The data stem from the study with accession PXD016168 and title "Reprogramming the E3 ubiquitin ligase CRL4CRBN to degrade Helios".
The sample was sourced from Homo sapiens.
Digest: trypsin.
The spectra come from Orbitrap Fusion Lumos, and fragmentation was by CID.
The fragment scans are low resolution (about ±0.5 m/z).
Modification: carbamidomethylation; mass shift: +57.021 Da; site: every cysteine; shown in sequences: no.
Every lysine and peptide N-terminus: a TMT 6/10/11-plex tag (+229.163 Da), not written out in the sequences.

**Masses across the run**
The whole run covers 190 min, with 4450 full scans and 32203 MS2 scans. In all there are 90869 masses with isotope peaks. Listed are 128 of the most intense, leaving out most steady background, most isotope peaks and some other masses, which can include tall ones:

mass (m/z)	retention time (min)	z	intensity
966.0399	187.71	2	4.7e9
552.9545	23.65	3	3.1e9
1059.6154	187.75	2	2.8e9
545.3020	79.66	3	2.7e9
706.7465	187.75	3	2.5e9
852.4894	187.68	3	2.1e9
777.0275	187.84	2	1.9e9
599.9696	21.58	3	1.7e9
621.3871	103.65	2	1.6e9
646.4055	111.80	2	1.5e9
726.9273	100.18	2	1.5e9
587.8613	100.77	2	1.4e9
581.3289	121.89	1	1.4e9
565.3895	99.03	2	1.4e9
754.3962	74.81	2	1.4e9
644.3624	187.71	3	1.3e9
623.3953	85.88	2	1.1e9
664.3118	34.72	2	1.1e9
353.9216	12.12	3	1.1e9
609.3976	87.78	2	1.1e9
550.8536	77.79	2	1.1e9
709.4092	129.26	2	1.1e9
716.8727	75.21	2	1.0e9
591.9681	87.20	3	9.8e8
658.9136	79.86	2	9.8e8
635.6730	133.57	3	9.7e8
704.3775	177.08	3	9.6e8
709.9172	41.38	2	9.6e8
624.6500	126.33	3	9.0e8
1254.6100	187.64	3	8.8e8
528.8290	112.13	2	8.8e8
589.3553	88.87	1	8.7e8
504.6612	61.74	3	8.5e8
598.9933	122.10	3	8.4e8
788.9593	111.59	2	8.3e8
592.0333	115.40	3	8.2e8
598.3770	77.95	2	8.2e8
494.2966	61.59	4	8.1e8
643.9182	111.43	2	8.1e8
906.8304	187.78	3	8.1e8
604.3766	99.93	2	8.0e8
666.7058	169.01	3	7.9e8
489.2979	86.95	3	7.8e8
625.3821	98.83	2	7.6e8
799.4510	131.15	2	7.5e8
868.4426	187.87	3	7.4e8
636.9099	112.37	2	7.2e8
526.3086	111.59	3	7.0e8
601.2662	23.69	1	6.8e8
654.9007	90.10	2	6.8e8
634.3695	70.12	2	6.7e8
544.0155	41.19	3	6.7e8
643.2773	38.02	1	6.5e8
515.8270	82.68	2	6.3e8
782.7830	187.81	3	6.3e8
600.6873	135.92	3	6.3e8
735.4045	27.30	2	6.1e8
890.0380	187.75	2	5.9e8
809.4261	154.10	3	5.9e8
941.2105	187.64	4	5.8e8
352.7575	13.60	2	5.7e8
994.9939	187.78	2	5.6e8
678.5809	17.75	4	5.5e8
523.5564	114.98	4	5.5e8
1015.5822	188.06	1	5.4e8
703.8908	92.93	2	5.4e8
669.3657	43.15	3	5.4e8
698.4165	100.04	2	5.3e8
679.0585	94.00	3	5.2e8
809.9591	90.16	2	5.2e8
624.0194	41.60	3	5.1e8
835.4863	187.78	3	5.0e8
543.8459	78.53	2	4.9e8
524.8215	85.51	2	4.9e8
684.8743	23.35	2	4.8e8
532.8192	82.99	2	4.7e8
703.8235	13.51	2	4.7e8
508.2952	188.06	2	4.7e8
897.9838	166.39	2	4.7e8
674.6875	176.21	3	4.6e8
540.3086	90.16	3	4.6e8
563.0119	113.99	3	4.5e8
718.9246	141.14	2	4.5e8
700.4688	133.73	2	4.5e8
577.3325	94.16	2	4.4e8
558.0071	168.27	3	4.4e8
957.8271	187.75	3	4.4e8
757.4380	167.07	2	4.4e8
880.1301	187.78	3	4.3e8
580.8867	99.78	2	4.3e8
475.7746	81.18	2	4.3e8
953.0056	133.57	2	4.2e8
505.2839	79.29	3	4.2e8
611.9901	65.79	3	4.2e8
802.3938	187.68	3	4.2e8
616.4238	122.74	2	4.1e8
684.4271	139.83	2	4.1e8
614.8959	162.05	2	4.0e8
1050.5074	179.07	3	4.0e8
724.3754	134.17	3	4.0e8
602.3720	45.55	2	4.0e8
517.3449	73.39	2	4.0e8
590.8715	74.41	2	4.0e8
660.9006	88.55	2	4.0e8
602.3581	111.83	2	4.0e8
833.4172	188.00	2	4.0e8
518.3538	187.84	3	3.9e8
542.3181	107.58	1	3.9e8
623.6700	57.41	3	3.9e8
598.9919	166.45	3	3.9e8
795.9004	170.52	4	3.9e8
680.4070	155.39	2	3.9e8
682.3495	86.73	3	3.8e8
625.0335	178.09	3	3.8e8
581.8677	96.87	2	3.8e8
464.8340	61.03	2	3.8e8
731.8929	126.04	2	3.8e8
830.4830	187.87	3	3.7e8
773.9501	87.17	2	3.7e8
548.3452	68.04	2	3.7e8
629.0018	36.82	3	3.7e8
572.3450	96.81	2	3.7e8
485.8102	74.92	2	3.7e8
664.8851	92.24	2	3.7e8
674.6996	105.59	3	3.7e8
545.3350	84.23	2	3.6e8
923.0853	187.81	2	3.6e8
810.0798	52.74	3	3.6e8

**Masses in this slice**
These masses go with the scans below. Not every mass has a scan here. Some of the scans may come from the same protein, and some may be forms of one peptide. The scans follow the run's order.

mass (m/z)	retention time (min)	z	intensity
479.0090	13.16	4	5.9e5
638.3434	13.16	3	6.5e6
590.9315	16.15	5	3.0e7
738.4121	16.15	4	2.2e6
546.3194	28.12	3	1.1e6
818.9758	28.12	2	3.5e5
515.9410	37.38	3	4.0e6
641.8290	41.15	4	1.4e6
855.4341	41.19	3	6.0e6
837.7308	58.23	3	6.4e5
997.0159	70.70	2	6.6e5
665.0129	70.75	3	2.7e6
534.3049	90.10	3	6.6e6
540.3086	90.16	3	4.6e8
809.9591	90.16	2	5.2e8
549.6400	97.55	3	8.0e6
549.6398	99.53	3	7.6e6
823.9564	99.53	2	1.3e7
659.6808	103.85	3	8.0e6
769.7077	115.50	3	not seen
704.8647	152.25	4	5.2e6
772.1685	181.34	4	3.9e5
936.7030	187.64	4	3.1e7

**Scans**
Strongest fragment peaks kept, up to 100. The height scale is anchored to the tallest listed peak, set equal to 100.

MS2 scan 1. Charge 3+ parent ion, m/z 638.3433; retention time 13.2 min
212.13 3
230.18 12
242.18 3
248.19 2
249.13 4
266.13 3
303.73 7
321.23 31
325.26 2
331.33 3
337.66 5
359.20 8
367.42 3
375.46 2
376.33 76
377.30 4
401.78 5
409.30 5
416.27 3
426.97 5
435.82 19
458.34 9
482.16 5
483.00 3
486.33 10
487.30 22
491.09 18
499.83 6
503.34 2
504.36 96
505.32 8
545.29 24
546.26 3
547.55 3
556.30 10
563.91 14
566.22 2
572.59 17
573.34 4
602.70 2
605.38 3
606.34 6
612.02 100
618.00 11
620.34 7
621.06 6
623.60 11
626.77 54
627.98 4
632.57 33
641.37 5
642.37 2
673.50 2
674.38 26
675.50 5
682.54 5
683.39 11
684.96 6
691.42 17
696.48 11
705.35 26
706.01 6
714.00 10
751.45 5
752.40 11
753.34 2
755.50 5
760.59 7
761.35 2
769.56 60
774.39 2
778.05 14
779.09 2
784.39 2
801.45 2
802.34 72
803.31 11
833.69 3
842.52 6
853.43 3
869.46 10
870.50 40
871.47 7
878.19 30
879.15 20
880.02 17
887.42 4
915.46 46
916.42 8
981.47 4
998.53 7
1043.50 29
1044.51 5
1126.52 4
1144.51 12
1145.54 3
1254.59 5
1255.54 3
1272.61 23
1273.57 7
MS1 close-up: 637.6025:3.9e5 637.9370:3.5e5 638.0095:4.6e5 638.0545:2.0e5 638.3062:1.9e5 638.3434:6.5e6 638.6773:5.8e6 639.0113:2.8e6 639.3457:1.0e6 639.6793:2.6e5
Marked peaks: 376.33 is y1 +K, 504.36 is y2 +Q, 641.37 is y3 +H, 321.23 is y3 2+, 870.50 is y5 +TQ, 435.82 is y5 2+, 998.53 is y6 +Q, 499.83 is y6 2+, 556.30 is y7 2+ +L, 620.34 is y8 2+ +Q, 684.96 is y9 2+ +E, 778.05 is y11 2+ +GE, 359.20 is b1 +E, 416.27 is b2 +G, 545.29 is b3 +E, 674.38 is b4 +E, 802.34 is b5 +Q, 915.46 is b6 +L, 458.34 is b6 2+, 1043.50 is b7 +Q, 1144.51 is b8 +T, 572.59 is b8 2+, 1272.61 is b9 +Q, 705.35 is b10 2+ +H, 486.33 is y2-H2O, 487.30 is y2-NH3, 751.45 is y4-H2O, 752.40 is y4-NH3, 853.43 is y5-NH3, 784.39 is b5-H2O, 1126.52 is b8-H2O, 563.91 is b8-H2O 2+, 1254.59 is b9-H2O, 696.48 is b10-H2O 2+, 769.56 is y4 or b11 2+, 632.57 is prec-H2O 3+, 377.30 is y1 isotope, 505.32 is y2 isotope, 546.26 is b3 isotope, 642.37 is y3 isotope, 675.50 is b4 isotope, 753.34 is y4-NH3 isotope, 803.31 is b5 isotope, 871.47 is y5 isotope, 916.42 is b6 isotope, 1044.51 is b7 isotope, 1145.54 is b8 isotope, 1255.54 is b9-H2O isotope, 1273.57 is b9 isotope
Leading candidate: EGEEQLQTQHQK (confidence 99%)
Source protein: DNA-directed RNA polymerase II subunit RPB2 (POLR2B, P30876)

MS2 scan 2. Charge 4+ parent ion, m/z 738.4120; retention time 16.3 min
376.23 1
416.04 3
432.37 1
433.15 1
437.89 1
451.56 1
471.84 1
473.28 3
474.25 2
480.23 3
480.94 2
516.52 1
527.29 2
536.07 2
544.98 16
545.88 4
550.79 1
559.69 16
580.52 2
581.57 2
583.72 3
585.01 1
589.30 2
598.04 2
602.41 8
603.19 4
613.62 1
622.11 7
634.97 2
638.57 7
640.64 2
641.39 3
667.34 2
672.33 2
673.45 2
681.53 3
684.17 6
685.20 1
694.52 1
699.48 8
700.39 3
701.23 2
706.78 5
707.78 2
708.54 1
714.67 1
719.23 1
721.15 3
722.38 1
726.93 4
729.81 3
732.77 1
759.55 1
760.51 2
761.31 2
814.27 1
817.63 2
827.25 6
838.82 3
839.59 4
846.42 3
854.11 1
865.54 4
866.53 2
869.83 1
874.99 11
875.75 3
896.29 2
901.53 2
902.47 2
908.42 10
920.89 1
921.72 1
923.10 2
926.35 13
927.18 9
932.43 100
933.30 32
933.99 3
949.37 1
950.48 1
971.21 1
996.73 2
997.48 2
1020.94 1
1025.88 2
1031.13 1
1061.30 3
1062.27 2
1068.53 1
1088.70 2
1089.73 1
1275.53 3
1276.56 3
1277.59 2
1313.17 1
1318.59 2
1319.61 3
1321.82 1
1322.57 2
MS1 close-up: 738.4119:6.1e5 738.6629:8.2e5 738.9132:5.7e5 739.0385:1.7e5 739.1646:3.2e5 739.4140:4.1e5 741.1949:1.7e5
Marked peaks: 473.28 is y2 +PK, 602.41 is y6 2+, 559.69 is y8 3+ +KD, 896.29 is y9 2+ +D, 902.47 is b4, 1275.53 is b7 +EED, 638.57 is b7 2+, 932.43 is b10 2+ +KDD, 1061.30 is b12 2+ +EE, 544.98 is y5 2+ or b8 3+
Leading candidate: GEKEEEDKDDEEKPK (confidence 99%)
Source protein: Heat shock protein HSP 90-beta (HSP90AB1, P08238) (or a close relative)

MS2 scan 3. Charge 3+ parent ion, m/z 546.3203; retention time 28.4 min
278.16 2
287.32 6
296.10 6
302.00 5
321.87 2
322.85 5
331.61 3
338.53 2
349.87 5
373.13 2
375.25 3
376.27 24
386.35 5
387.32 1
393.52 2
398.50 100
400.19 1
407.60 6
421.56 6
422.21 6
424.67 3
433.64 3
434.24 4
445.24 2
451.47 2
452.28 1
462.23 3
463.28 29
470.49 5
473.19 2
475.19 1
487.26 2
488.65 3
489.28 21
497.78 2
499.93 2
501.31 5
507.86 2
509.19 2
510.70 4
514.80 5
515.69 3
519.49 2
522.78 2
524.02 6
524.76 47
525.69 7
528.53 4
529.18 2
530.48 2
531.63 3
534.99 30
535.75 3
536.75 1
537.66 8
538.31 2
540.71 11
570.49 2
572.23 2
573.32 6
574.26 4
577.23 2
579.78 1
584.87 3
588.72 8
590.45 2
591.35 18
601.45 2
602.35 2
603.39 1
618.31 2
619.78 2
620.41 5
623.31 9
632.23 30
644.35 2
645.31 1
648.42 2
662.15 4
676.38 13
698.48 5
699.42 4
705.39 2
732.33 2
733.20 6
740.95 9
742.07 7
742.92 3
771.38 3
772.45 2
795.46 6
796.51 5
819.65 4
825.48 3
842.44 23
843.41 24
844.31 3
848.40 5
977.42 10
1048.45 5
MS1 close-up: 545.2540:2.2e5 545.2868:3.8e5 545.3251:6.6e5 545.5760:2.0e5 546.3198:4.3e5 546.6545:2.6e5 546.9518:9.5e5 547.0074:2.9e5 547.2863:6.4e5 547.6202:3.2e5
Marked peaks: 376.27 is y1 +K, 698.48 is y4 +PPQ, 795.46 is y5 +P, 398.50 is y5 2+, 771.38 is b6, 842.44 is b7 +A, 489.28 is y7-H2O 2+, 524.76 is y8-H2O 2+, 540.71 is prec-H2O 3+, 772.45 is b6 isotope
Leading candidate: NVAGAEAPPPQK (confidence 90%)
Source protein: tRNA (guanine-N(7)-)-methyltransferase (METTL1, Q9UBP6)

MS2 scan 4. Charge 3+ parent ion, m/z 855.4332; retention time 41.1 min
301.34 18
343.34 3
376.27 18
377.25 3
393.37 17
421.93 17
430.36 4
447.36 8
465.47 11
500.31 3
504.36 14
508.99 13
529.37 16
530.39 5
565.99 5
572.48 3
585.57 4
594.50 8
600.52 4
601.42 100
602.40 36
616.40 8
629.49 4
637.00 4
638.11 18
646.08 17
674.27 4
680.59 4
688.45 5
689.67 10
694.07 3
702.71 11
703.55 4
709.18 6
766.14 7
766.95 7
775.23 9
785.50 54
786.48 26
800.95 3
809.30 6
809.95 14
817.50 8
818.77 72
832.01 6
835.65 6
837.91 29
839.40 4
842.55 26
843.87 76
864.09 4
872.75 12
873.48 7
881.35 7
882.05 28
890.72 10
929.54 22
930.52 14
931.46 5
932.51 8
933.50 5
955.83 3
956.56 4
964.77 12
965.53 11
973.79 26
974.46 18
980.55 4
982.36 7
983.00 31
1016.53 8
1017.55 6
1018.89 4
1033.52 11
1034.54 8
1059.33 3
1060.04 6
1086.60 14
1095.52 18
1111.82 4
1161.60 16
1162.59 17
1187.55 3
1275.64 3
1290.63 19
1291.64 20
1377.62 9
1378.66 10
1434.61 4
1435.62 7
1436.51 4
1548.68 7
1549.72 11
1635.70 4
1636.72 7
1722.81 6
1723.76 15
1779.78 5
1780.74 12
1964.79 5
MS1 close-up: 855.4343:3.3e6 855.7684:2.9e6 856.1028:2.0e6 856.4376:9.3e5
Marked peaks: 376.27 is y1 +K, 447.36 is y2 +A, 504.36 is y3 +G, 601.42 is y4 +P, 301.34 is y4 2+, 688.45 is y5 +S, 785.50 is y6 +P, 393.37 is y6 2+, 842.55 is y7 +G, 421.93 is y7 2+, 929.54 is y8 +S, 465.47 is y8 2+, 1016.53 is y9 +S, 508.99 is y9 2+, 565.99 is y10 2+ +N, 1187.55 is y11 +G, 594.50 is y11 2+, 638.11 is y12 2+ +S, 702.71 is y13 2+ +E, 1111.82 is y21 2+, 343.34 is b1 +L, 529.37 is b3 +SV, 616.40 is b4 +S, 817.50 is b6 +SN, 932.51 is b7 +D, 1033.52 is b8 +T, 1161.60 is b9 +Q, 1290.63 is b10 +E, 646.08 is b10 2+, 1377.62 is b11 +S, 689.67 is b11 2+, 1434.61 is b12 +G, 1548.68 is b13 +N, 775.23 is b13 2+, 1635.70 is b14 +S, 818.77 is b14 2+, 1722.81 is b15 +S, 1779.78 is b16 +G, 890.72 is b16 2+, 377.25 is y1 isotope, 530.39 is b3 isotope, 602.40 is y4 isotope, 786.48 is y6 isotope, 930.52 is y8 isotope, 933.50 is b7 isotope, 1017.55 is y9 isotope, 1034.54 is b8 isotope
Leading candidate: LSVSSNDTQESGNSSGPSPGAK (confidence 99%)
Source protein: Brefeldin A-inhibited guanine nucleotide-exchange protein 1 (ARFGEF1, Q9Y6D6)

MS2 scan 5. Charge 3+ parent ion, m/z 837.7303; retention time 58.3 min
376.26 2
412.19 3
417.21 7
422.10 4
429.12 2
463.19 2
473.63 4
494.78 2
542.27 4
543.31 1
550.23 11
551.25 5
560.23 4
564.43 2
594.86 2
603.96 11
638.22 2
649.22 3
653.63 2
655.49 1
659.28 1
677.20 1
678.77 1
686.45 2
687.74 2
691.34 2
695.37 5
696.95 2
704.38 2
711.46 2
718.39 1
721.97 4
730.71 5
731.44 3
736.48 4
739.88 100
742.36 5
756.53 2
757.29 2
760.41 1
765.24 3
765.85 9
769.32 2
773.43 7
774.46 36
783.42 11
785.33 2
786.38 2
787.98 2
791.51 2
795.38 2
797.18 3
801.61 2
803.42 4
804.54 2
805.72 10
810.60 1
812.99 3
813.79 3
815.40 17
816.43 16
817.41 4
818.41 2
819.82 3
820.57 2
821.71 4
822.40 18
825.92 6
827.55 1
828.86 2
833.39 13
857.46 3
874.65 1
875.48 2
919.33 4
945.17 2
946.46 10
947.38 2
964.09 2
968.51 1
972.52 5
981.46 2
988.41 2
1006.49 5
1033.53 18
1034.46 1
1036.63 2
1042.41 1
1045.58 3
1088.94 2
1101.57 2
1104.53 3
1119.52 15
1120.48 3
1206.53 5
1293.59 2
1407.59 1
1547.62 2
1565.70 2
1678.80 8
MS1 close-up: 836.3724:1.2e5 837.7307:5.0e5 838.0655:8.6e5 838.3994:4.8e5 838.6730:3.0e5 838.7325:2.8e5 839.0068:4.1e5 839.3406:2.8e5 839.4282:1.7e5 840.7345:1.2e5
Marked peaks: 422.10 is y3 +SCR, 550.23 is y4 +Q, 649.22 is y5 +V, 736.48 is y6 +S, 833.39 is y7 +P, 417.21 is y7 2+, 946.46 is y8 +L, 1033.53 is y9 +S, 1104.53 is y10 +A, 797.18 is y15 2+, 691.34 is b4, 919.33 is b6 +NN, 1006.49 is b7 +S, 1119.52 is b8 +L, 1206.53 is b9 +S, 603.96 is b9 2+, 1293.59 is b10 +S, 1407.59 is b11 +N, 739.88 is b12 2+ +A, 1565.70 is b13 +S, 783.42 is b13 2+, 1678.80 is b14 +L, 1045.58 is b18 2+, 815.40 is y7-H2O, 695.37 is b11-H2O 2+, 774.46 is b13-H2O 2+, 972.52 is b17-H2O 2+, 551.25 is y4 isotope, 947.38 is y8 isotope, 1034.46 is y9 isotope, 1120.48 is b8 isotope
Leading candidate: DCVSNNSLSSNASLPSVQSCR (confidence 99%)
Source protein: Regulator of G-protein signaling 12 (RGS12, O14924)

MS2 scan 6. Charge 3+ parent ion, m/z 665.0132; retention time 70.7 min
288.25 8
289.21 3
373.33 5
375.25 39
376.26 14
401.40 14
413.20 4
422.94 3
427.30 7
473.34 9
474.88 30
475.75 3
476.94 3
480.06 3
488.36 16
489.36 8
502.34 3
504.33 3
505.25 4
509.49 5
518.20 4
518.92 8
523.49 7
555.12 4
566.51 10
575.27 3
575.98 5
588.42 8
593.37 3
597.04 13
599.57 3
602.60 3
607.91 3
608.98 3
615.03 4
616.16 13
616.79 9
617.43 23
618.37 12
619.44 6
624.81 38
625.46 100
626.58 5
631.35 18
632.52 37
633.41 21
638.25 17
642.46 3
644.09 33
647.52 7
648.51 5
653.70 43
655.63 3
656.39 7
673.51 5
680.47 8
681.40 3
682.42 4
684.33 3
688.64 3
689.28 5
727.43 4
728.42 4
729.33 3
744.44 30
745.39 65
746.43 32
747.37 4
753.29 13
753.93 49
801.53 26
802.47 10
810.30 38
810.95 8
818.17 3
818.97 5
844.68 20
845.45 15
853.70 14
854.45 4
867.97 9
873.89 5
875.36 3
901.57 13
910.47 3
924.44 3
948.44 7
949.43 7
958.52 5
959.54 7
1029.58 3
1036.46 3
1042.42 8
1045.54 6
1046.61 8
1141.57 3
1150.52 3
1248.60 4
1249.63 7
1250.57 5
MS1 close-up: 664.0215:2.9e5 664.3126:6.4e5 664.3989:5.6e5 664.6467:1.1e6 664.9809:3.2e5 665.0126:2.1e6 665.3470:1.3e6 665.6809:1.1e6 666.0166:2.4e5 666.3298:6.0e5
Marked peaks: 288.25 is y2 +LR, 375.25 is y3 +S, 488.36 is y4 +L, 617.43 is y5 +E, 745.39 is y6 +Q, 958.52 is y8 +NV, 1045.54 is y9 +S, 523.49 is y9 2+, 597.04 is y10 2+ +M[Oxidation], 1249.63 is y11 +G, 625.46 is y11 2+, 502.34 is b3 +GSQ, 631.35 is b4 +E, 744.44 is b5 +L, 401.40 is b6 2+ +G, 948.44 is b7 +M[Oxidation], 474.88 is b7 2+, 575.27 is b9 2+ +SN, 1248.60 is b10 +V, 624.81 is b10 2+, 753.29 is b12 2+ +QE, 853.70 is b14 2+ +LS, 566.51 is b9-H2O 2+, 801.53 is b6 or y14-H2O 2+, 810.30 is y14 2+ or b13 2+, 844.68 is b14-H2O 2+ or y7, 376.26 is y3 isotope, 618.37 is y5 isotope, 1250.57 is y11 isotope
Leading candidate: GSQELGM[Oxidation]SNVQELSLR (confidence 99%)
Source protein: Brefeldin A-inhibited guanine nucleotide-exchange protein 1 (ARFGEF1, Q9Y6D6)

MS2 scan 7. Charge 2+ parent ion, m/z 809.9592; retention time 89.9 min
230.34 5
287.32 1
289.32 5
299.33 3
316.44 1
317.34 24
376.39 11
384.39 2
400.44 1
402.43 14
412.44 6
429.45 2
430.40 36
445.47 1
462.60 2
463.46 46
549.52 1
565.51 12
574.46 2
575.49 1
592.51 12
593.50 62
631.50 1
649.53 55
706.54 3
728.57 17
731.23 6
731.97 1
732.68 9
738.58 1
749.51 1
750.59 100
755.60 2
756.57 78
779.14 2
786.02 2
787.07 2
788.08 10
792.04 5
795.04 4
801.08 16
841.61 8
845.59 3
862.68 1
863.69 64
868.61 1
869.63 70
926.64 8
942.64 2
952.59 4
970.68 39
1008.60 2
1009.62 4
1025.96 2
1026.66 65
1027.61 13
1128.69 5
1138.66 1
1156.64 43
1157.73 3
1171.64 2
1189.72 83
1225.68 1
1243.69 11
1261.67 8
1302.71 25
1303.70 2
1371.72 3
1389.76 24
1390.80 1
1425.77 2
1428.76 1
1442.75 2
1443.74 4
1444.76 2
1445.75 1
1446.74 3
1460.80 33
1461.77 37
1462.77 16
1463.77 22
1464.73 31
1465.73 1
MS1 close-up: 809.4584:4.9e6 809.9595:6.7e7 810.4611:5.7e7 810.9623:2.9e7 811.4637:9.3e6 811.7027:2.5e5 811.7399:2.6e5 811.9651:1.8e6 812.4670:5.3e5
Marked peaks: 376.39 is y1 +K, 463.46 is y2 +S, 592.51 is y3 +E, 649.53 is y4 +G, 750.59 is y5 +T, 863.69 is y6 +I, 1026.66 is y7 +Y, 1189.72 is y8 +Y, 1302.71 is y9 +I, 317.34 is b1 +S, 430.40 is b2 +I, 593.50 is b3 +Y, 756.57 is b4 +Y, 869.63 is b5 +I, 970.68 is b6 +T, 1156.64 is b8 +GE, 1243.69 is b9 +S, 845.59 is y6-H2O, 1008.60 is y7-H2O, 1171.64 is y8-H2O, 412.44 is b2-H2O, 952.59 is b6-H2O, 289.32 is a1, 402.43 is a2, 565.51 is a3, 728.57 is a4, 841.61 is a5, 1128.69 is a8, 801.08 is prec-H2O 2+, 1157.73 is b8 isotope, 1303.70 is y9 isotope
Leading candidate: SIYYITGESK (confidence 99%)
Source protein: Heat shock protein HSP 90-beta (HSP90AB1, P08238) (or a close relative)

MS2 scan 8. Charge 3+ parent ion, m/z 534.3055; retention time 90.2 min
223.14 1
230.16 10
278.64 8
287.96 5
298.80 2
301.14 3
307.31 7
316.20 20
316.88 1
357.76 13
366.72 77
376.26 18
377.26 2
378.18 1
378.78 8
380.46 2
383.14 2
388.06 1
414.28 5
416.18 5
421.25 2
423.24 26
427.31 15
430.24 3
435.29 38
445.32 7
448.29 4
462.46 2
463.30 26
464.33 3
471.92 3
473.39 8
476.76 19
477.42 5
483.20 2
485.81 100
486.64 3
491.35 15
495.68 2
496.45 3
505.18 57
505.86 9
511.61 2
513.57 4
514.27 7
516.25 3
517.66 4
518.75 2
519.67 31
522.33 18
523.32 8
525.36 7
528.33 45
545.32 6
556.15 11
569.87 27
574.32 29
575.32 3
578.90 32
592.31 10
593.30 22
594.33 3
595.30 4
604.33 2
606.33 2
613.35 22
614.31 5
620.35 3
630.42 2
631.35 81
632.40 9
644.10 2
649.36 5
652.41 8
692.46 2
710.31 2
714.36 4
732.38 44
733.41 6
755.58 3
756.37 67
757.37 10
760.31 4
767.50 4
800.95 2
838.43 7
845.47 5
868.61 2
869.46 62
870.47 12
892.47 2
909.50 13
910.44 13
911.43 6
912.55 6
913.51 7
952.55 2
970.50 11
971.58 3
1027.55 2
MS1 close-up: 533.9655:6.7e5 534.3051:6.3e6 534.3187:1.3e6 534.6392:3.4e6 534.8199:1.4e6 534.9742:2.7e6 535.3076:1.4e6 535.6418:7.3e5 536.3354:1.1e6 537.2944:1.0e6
Relative to scan 7, this peptide measures about 18.01 Da lighter. Recurring here: that scan's b2, b3, b4, b5, b6 and y1. Shifted by that mass: that scan's y2 to 445.32, y3 to 574.32, y4 to 631.35, y5 to 732.38, y6 to 845.47.
Marked peaks: 376.26 is y1 +K, 445.32 is y2 +S[Dehydrated], 574.32 is y3 +E, 631.35 is y4 +G, 316.20 is y4 2+, 732.38 is y5 +T, 366.72 is y5 2+, 845.47 is y6 +I, 423.24 is y6 2+, 430.24 is b2 +SI, 593.30 is b3 +Y, 756.37 is b4 +Y, 869.46 is b5 +I, 435.29 is b5 2+, 970.50 is b6 +T, 485.81 is b6 2+, 1027.55 is b7 +G, 514.27 is b7 2+, 578.90 is b8 2+ +E, 427.31 is y2-H2O, 714.36 is y5-H2O, 357.76 is y5-H2O 2+, 476.76 is b6-H2O 2+, 569.87 is b8-H2O 2+, 505.18 is y7 2+ or b7-H2O 2+, 613.35 is b9 2+ or y4-H2O, 528.33 is prec-H2O 3+, 377.26 is y1 isotope, 594.33 is b3 isotope, 632.40 is y4 isotope, 733.41 is y5 isotope, 757.37 is b4 isotope, 870.47 is b5 isotope, 971.58 is b6 isotope
Leading candidate: SIYYITGES[Dehydrated]K (confidence 55%) or SIYYITGE[Dehydrated]SK (confidence 35%)
Source protein: Heat shock protein HSP 90-beta (HSP90AB1, P08238) (or a close relative)

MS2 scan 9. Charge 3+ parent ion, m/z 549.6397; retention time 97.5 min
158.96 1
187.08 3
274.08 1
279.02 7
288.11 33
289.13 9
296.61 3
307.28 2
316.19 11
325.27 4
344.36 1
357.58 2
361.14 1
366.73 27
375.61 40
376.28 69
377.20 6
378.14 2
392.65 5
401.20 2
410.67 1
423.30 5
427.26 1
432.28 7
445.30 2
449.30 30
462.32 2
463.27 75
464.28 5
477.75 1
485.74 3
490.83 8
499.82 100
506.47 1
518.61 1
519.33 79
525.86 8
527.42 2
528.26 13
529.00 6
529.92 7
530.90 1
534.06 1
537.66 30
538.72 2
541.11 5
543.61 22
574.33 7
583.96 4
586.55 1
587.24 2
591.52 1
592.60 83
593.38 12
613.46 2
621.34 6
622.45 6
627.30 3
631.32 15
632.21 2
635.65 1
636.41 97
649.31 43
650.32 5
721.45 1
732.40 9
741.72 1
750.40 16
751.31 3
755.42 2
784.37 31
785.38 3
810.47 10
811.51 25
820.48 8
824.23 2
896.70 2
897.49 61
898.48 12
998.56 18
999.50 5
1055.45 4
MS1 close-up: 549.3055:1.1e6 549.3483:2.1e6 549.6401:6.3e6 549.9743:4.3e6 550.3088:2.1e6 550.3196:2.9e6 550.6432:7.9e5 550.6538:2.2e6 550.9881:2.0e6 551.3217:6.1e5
Relative to scan 7, the neutral mass is about 27.99 Da heavier. The peaks in common include that scan's y1, y2, y4 and y5. Moved by the same mass: scan 7's b3 to 621.34, b4 to 784.37, b5 to 897.49, b6 to 998.56.
Marked peaks: 376.28 is y1 +K, 463.27 is y2 +S, 649.31 is y4 +GE, 325.27 is y4 2+, 750.40 is y5 +T, 375.61 is y5 2+, 432.28 is y6 2+ +I, 621.34 is b3 +S[Formyl]IY, 784.37 is b4 +Y, 897.49 is b5 +I, 449.30 is b5 2+, 998.56 is b6 +T, 499.82 is b6 2+, 1055.45 is b7 +G, 528.26 is b7 2+, 592.60 is b8 2+ +E, 636.41 is b9 2+ +S, 445.30 is y2-H2O, 574.33 is y3-H2O, 631.32 is y4-H2O, 732.40 is y5-H2O, 366.73 is y5-H2O 2+, 423.30 is y6-H2O 2+, 490.83 is b6-H2O 2+, 519.33 is b7-H2O 2+, 583.96 is b8-H2O 2+, 627.30 is b9-H2O 2+, 543.61 is prec-H2O 3+, 377.20 is y1 isotope, 464.28 is y2 isotope, 632.21 is y4-H2O isotope, 650.32 is y4 isotope, 751.31 is y5 isotope, 785.38 is b4 isotope, 898.48 is b5 isotope, 999.50 is b6 isotope
Leading candidate: S[Formyl]IYYITGESK (confidence 80%) or other (confidence 20%)
Source protein: Heat shock protein HSP 90-beta (HSP90AB1, P08238) (or a close relative), if the peptide is right

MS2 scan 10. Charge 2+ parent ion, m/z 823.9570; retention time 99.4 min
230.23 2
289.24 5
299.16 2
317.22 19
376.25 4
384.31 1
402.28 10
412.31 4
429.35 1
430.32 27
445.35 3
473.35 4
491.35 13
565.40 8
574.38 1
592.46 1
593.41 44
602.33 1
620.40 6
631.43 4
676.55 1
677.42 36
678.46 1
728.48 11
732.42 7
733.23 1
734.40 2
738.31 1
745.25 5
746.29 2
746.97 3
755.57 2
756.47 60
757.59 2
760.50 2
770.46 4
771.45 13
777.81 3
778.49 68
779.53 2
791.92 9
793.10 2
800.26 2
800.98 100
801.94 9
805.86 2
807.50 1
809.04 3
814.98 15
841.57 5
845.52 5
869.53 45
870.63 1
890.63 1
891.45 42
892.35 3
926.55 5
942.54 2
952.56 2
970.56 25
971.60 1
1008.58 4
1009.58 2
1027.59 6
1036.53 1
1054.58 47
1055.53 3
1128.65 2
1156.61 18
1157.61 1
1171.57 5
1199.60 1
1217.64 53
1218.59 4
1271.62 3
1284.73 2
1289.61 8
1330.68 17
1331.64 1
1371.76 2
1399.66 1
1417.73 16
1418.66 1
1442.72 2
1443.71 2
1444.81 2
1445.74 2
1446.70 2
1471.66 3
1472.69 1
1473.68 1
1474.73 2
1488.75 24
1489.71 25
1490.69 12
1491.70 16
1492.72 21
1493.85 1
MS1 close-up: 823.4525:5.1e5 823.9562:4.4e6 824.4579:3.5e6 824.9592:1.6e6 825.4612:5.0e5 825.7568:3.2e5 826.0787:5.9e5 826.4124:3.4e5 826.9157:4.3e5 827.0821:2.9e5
Relative to scan 7, this peptide measures about 28.00 Da heavier. Shared peaks include scan 7's b1, b2, b3, b4, b5, b6, b8 and y1. Moved by the same mass: that scan's b9 to 1271.62, y2 to 491.35, y3 to 620.40, y4 to 677.42, y5 to 778.49.
Marked peaks: 376.25 is y1 +K, 491.35 is y2 +S[Formyl], 620.40 is y3 +E, 677.42 is y4 +G, 778.49 is y5 +T, 891.45 is y6 +I, 1054.58 is y7 +Y, 1217.64 is y8 +Y, 1330.68 is y9 +I, 317.22 is b1 +S, 430.32 is b2 +I, 593.41 is b3 +Y, 756.47 is b4 +Y, 869.53 is b5 +I, 970.56 is b6 +T, 1027.59 is b7 +G, 1156.61 is b8 +E, 1271.62 is b9 +S[Formyl], 473.35 is y2-H2O, 760.50 is y5-H2O, 412.31 is b2-H2O, 952.56 is b6-H2O, 289.24 is a1, 402.28 is a2, 565.40 is a3, 728.48 is a4, 841.57 is a5, 942.54 is a6, 814.98 is prec-H2O 2+, 678.46 is y4 isotope, 757.59 is b4 isotope, 779.53 is y5 isotope, 870.63 is b5 isotope, 892.35 is y6 isotope, 971.60 is b6 isotope, 1055.53 is y7 isotope, 1157.61 is b8 isotope, 1218.59 is y8 isotope, 1331.64 is y9 isotope
Leading candidate: SIYYITGES[Formyl]K (confidence 90%)
Source protein: Heat shock protein HSP 90-beta (HSP90AB1, P08238) (or a close relative)

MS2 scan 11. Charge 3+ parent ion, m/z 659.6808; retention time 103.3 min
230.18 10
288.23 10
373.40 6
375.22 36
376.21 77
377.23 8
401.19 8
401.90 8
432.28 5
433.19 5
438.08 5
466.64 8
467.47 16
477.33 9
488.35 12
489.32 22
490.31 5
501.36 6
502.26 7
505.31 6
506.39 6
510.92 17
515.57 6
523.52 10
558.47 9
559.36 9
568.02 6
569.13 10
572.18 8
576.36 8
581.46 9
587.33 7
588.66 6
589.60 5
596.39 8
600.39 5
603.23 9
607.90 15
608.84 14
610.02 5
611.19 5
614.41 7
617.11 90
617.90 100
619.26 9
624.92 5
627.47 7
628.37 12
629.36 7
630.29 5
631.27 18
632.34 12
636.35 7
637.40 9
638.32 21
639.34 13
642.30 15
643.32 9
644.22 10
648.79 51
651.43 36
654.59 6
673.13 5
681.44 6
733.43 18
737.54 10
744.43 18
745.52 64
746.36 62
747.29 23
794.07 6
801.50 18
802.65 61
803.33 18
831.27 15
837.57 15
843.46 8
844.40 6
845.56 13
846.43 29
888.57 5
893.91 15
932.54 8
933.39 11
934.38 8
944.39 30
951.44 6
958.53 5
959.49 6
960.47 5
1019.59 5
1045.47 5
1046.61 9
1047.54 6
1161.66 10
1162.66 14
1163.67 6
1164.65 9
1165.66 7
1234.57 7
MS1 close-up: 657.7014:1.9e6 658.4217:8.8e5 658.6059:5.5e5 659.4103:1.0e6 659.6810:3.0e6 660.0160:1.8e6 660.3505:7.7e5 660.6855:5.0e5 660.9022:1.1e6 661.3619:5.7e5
Against scan 6, this peptide measures about 16.00 Da lighter. The peaks in common include scan 6's b4, b5, y2, y3, y4, y8, y9 and y9 2+. Shifted by that mass, divided by the ion's charge: scan 6's b7 to 932.54, b14 2+ to 845.56.
Marked peaks: 288.23 is y2 +LR, 375.22 is y3 +S, 488.35 is y4 +L, 958.53 is y8, 1045.47 is y9 +S, 523.52 is y9 2+, 802.65 is y14 2+, 502.26 is b3 +GSQ, 631.27 is b4 +E, 744.43 is b5 +L, 801.50 is b6 +G, 932.54 is b7 +M, 1019.59 is b8 +S, 845.56 is b14 2+, 600.39 is y5-NH3, 558.47 is b9-H2O 2+, 607.90 is b10-H2O 2+, 745.52 is y6 or b12 2+
Leading candidate: GSQELGMSNVQELSLR (confidence 99%)
Source protein: Brefeldin A-inhibited guanine nucleotide-exchange protein 1 (ARFGEF1, Q9Y6D6)

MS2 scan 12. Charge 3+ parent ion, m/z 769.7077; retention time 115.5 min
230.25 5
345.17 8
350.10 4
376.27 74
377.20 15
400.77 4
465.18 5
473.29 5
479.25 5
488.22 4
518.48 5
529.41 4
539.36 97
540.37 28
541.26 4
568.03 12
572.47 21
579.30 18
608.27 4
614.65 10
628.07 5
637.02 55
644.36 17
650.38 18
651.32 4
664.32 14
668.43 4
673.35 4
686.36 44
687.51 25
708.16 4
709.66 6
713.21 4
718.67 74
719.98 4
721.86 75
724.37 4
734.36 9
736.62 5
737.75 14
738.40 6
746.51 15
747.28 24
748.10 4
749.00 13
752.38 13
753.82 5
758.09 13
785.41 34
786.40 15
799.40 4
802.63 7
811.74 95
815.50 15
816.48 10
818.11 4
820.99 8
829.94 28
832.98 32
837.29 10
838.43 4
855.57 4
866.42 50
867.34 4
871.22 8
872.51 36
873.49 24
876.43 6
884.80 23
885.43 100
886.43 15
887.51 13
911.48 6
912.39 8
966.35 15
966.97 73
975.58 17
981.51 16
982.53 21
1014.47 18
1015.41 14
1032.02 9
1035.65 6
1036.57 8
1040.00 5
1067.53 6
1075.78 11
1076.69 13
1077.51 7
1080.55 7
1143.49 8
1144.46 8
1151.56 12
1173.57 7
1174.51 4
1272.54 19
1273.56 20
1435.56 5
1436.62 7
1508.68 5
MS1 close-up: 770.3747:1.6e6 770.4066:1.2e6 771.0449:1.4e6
Marked peaks: 376.27 is y1 +K, 539.36 is y2 +Y, 686.36 is y3 +F, 815.50 is y4 +E, 872.51 is y5 +G, 1035.65 is y6 +Y, 345.17 is b1 +N[Deamidated], 785.41 is b5, 1014.47 is b7 +TQ, 1143.49 is b8 +E, 572.47 is b8 2+, 1272.54 is b9 +E, 637.02 is b9 2+, 1435.56 is b10 +Y, 718.67 is b10 2+, 747.28 is b11 2+ +G, 811.74 is b12 2+ +E, 884.80 is b13 2+ +F, 966.35 is b14 2+ +Y, 668.43 is y3-H2O, 737.75 is b11-H2O 2+, 377.20 is y1 isotope, 540.37 is y2 isotope, 687.51 is y3 isotope, 786.40 is b5 isotope, 816.48 is y4 isotope, 873.49 is y5 isotope, 1015.41 is b7 isotope
Leading candidate: N[Deamidated]PDDITQEEYGEFYK (confidence 90%)
Source protein: Heat shock protein HSP 90-beta (HSP90AB1, P08238)

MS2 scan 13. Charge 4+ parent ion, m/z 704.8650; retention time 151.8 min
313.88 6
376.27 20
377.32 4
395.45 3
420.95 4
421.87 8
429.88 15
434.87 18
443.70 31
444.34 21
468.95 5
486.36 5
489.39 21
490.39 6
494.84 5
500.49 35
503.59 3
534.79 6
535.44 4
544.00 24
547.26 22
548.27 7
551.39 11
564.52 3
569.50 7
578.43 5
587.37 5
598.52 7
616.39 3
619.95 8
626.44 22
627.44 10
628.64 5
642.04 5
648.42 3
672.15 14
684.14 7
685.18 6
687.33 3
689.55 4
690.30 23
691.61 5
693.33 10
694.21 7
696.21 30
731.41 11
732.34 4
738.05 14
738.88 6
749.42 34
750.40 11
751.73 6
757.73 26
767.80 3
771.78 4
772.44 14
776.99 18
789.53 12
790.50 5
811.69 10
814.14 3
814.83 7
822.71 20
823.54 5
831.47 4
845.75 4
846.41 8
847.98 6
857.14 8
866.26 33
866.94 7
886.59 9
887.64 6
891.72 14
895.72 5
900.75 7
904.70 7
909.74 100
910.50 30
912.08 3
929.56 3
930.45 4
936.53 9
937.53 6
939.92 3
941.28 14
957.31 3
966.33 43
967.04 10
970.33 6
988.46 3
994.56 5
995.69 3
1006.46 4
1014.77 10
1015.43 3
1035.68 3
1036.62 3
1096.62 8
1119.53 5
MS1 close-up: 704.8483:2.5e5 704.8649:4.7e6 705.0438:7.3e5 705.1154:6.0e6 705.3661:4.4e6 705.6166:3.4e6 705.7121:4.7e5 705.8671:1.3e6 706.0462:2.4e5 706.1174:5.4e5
Marked peaks: 376.27 is y1 +K, 489.39 is y2 +L, 626.44 is y3 +H, 789.53 is y4 +Y, 936.53 is y5 +F, 1035.68 is y6 +V, 672.15 is y8 2+ +FC, 822.71 is y11 2+ +TEA, 866.26 is y12 2+ +S, 909.74 is y13 2+ +S, 966.33 is y14 2+ +L, 690.30 is y15 3+ +H, 757.73 is y17 3+ +TT, 547.26 is b3 +TTD, 648.42 is b4 +T, 749.42 is b5 +T, 886.59 is b6 +H, 443.70 is b6 2+, 500.49 is b7 2+ +L, 544.00 is b8 2+ +S, 738.05 is b12 2+, 811.69 is b13 2+ +F, 891.72 is b14 2+ +C, 941.28 is b15 2+ +V, 1014.77 is b16 2+ +F, 776.99 is b18 3+ +YH, 731.41 is b5-H2O, 693.33 is b11-H2O 2+, 377.32 is y1 isotope, 490.39 is y2 isotope, 548.27 is b3 isotope, 627.44 is y3 isotope, 732.34 is b5-H2O isotope, 750.40 is b5 isotope, 790.50 is y4 isotope, 887.64 is b6 isotope, 937.53 is y5 isotope
Leading candidate: TTDTTHLSSTEAFCVFYHLK (confidence 99%)
Source protein: Proteasome assembly chaperone 1 (PSMG1, O95456)

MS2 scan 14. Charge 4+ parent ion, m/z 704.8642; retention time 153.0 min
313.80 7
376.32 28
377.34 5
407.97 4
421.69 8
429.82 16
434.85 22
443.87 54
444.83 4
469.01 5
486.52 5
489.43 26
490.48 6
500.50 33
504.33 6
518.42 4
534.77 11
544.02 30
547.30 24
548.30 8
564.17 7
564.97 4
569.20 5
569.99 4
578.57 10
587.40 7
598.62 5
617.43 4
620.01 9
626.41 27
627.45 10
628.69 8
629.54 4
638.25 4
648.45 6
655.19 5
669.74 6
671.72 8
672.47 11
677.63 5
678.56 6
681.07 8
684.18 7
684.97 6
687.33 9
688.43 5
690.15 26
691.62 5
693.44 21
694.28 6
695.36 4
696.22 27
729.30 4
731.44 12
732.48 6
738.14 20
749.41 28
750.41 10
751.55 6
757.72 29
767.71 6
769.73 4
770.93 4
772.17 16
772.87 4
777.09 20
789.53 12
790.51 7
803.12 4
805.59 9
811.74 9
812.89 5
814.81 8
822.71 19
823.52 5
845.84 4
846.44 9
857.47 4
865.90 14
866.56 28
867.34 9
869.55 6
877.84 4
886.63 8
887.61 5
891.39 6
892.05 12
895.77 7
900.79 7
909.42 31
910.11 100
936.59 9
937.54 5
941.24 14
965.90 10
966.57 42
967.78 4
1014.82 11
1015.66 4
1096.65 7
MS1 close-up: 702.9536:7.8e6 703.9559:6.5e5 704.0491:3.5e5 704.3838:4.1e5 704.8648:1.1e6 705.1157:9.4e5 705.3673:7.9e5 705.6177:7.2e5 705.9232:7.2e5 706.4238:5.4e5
The same precursor as scan 13. Shared peaks include that scan's y3, y4, y5, y11 2+, y12 2+, y13 2+, y14 2+ and y17 3+.
Marked peaks: 376.32 is y1 +K, 489.43 is y2 +L, 626.41 is y3 +H, 789.53 is y4 +Y, 936.59 is y5 +F, 772.17 is y10 2+, 822.71 is y11 2+ +T, 865.90 is y12 2+ +S, 909.42 is y13 2+ +S, 965.90 is y14 2+ +L, 757.72 is y17 3+ +TTH, 547.30 is b3 +TTD, 648.45 is b4 +T, 749.41 is b5 +T, 443.87 is b6 2+ +H, 500.50 is b7 2+ +L, 544.02 is b8 2+ +S, 738.14 is b12 2+, 811.74 is b13 2+ +F, 891.39 is b14 2+ +C, 941.24 is b15 2+ +V, 1014.82 is b16 2+ +F, 731.44 is b5-H2O, 693.44 is b11-H2O 2+, 377.34 is y1 isotope, 490.48 is y2 isotope, 548.30 is b3 isotope, 627.45 is y3 isotope, 732.48 is b5-H2O isotope, 750.41 is b5 isotope, 790.51 is y4 isotope, 937.54 is y5 isotope
Leading candidate: TTDTTHLSSTEAFCVFYHLK (confidence 99%)
Source protein: Proteasome assembly chaperone 1 (PSMG1, O95456)

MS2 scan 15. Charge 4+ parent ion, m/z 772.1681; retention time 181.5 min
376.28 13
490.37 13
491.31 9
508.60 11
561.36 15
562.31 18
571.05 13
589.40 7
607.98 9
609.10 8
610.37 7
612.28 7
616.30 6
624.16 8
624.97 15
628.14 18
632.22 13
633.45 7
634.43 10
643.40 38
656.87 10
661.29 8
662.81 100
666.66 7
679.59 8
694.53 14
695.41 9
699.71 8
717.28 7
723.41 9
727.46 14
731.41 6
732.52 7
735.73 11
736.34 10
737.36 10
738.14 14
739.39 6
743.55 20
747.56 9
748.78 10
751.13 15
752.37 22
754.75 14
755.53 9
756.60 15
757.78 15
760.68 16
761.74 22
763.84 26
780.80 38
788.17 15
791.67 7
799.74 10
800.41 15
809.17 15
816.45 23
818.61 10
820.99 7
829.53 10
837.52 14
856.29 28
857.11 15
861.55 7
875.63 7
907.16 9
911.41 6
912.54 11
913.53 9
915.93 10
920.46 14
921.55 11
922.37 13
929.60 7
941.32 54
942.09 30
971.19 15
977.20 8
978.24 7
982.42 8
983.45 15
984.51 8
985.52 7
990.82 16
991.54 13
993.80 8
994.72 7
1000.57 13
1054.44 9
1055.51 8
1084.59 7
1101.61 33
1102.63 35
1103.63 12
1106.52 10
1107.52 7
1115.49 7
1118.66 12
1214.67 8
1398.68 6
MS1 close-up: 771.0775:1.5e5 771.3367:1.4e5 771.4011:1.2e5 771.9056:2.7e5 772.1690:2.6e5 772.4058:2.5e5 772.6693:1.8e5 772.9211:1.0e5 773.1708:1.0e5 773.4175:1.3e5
Marked peaks: 634.43 is y5, 747.56 is y6 +L, 875.63 is y7 +Q, 1101.61 is y9 +PE, 912.54 is y13 2+, 941.32 is y14 2+ +G, 990.82 is y15 2+ +V, 490.37 is b2 +IF, 589.40 is b3 +V, 920.46 is b6 +NGC, 1106.52 is b7 +W, 662.81 is b13 3+, 780.80 is b16 3+ +PEQ, 616.30 is y5-H2O, 1084.59 is y9-NH3, 561.36 is a3, 1107.52 is b7 isotope
Leading candidate: IFVNGCWVGIHKDPEQLMNTLR (confidence 99%)
Source protein: DNA-directed RNA polymerase II subunit RPB2 (POLR2B, P30876)

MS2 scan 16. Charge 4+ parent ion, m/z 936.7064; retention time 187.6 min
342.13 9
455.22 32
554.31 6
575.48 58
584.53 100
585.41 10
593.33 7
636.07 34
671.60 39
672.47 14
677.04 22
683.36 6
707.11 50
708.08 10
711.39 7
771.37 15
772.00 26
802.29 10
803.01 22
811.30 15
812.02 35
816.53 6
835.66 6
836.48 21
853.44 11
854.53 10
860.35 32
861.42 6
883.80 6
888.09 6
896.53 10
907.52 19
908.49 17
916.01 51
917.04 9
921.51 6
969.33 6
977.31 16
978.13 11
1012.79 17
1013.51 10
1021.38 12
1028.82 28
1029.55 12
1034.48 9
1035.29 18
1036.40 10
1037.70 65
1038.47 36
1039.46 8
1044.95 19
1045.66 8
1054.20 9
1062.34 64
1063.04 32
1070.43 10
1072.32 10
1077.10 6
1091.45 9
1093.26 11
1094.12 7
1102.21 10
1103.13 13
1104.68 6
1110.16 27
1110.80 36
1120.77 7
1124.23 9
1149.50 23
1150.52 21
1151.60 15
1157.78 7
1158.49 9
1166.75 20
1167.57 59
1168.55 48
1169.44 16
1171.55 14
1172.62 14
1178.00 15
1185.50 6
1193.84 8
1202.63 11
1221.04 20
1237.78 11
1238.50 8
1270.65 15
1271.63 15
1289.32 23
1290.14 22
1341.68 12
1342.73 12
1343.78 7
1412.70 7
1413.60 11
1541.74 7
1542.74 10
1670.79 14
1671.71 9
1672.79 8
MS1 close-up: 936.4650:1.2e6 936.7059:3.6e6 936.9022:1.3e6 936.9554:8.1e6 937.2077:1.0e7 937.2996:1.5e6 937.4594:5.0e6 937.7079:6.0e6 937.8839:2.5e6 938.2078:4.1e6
Marked peaks: -
Leading candidate: unknown

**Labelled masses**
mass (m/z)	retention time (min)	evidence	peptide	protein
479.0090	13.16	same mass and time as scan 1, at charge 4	EGEEQLQTQHQK	POLR2B
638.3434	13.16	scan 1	EGEEQLQTQHQK	POLR2B
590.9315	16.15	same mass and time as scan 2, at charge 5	GEKEEEDKDDEEKPK	HSP90AB1 (or a close relative)
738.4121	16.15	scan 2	GEKEEEDKDDEEKPK	HSP90AB1 (or a close relative)
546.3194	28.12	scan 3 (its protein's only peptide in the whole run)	NVAGAEAPPPQK	METTL1 (rests on one peptide)
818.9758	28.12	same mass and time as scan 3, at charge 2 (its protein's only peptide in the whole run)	NVAGAEAPPPQK	METTL1 (rests on one peptide)
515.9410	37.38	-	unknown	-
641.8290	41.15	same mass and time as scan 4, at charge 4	LSVSSNDTQESGNSSGPSPGAK	ARFGEF1
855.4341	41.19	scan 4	LSVSSNDTQESGNSSGPSPGAK	ARFGEF1
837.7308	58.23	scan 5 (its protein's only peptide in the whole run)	DCVSNNSLSSNASLPSVQSCR	RGS12 (rests on one peptide)
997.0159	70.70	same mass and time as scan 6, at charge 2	GSQELGM[Oxidation]SNVQELSLR	ARFGEF1
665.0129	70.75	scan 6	GSQELGM[Oxidation]SNVQELSLR	ARFGEF1
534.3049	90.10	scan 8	SIYYITGES[Dehydrated]K (site uncertain)	HSP90AB1 (or a close relative)
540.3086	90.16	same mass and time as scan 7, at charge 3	SIYYITGESK	HSP90AB1 (or a close relative)
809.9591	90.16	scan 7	SIYYITGESK	HSP90AB1 (or a close relative)
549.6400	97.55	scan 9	S[Formyl]IYYITGESK (uncertain)	HSP90AB1 (or a close relative), if the peptide is right
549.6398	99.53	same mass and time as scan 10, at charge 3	SIYYITGES[Formyl]K	HSP90AB1 (or a close relative)
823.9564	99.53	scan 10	SIYYITGES[Formyl]K	HSP90AB1 (or a close relative)
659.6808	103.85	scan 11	GSQELGMSNVQELSLR	ARFGEF1
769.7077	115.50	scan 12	N[Deamidated]PDDITQEEYGEFYK	HSP90AB1
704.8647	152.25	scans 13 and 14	TTDTTHLSSTEAFCVFYHLK	PSMG1
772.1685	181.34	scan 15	IFVNGCWVGIHKDPEQLMNTLR	POLR2B
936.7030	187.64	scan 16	unknown	-

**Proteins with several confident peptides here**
- Scans 1 and 15: 2 peptides of DNA-directed RNA polymerase II subunit RPB2 (POLR2B, P30876). These scans cover residues 135-146 and 567-588 of its 1174 residues.
- Scans 2, 7, 8, 10 and 12: 3 peptides of Heat shock protein HSP 90-beta (HSP90AB1, P08238). These scans cover residues 235-249, 292-306 and 482-491 of its 724 residues. 2 of the peptides could also come from a close relative. Scan 9 may belong here too.
- Scans 4, 6 and 11: 2 peptides of Brefeldin A-inhibited guanine nucleotide-exchange protein 1 (ARFGEF1, Q9Y6D6). These scans cover residues 393-414 and 594-609 of its 1849 residues.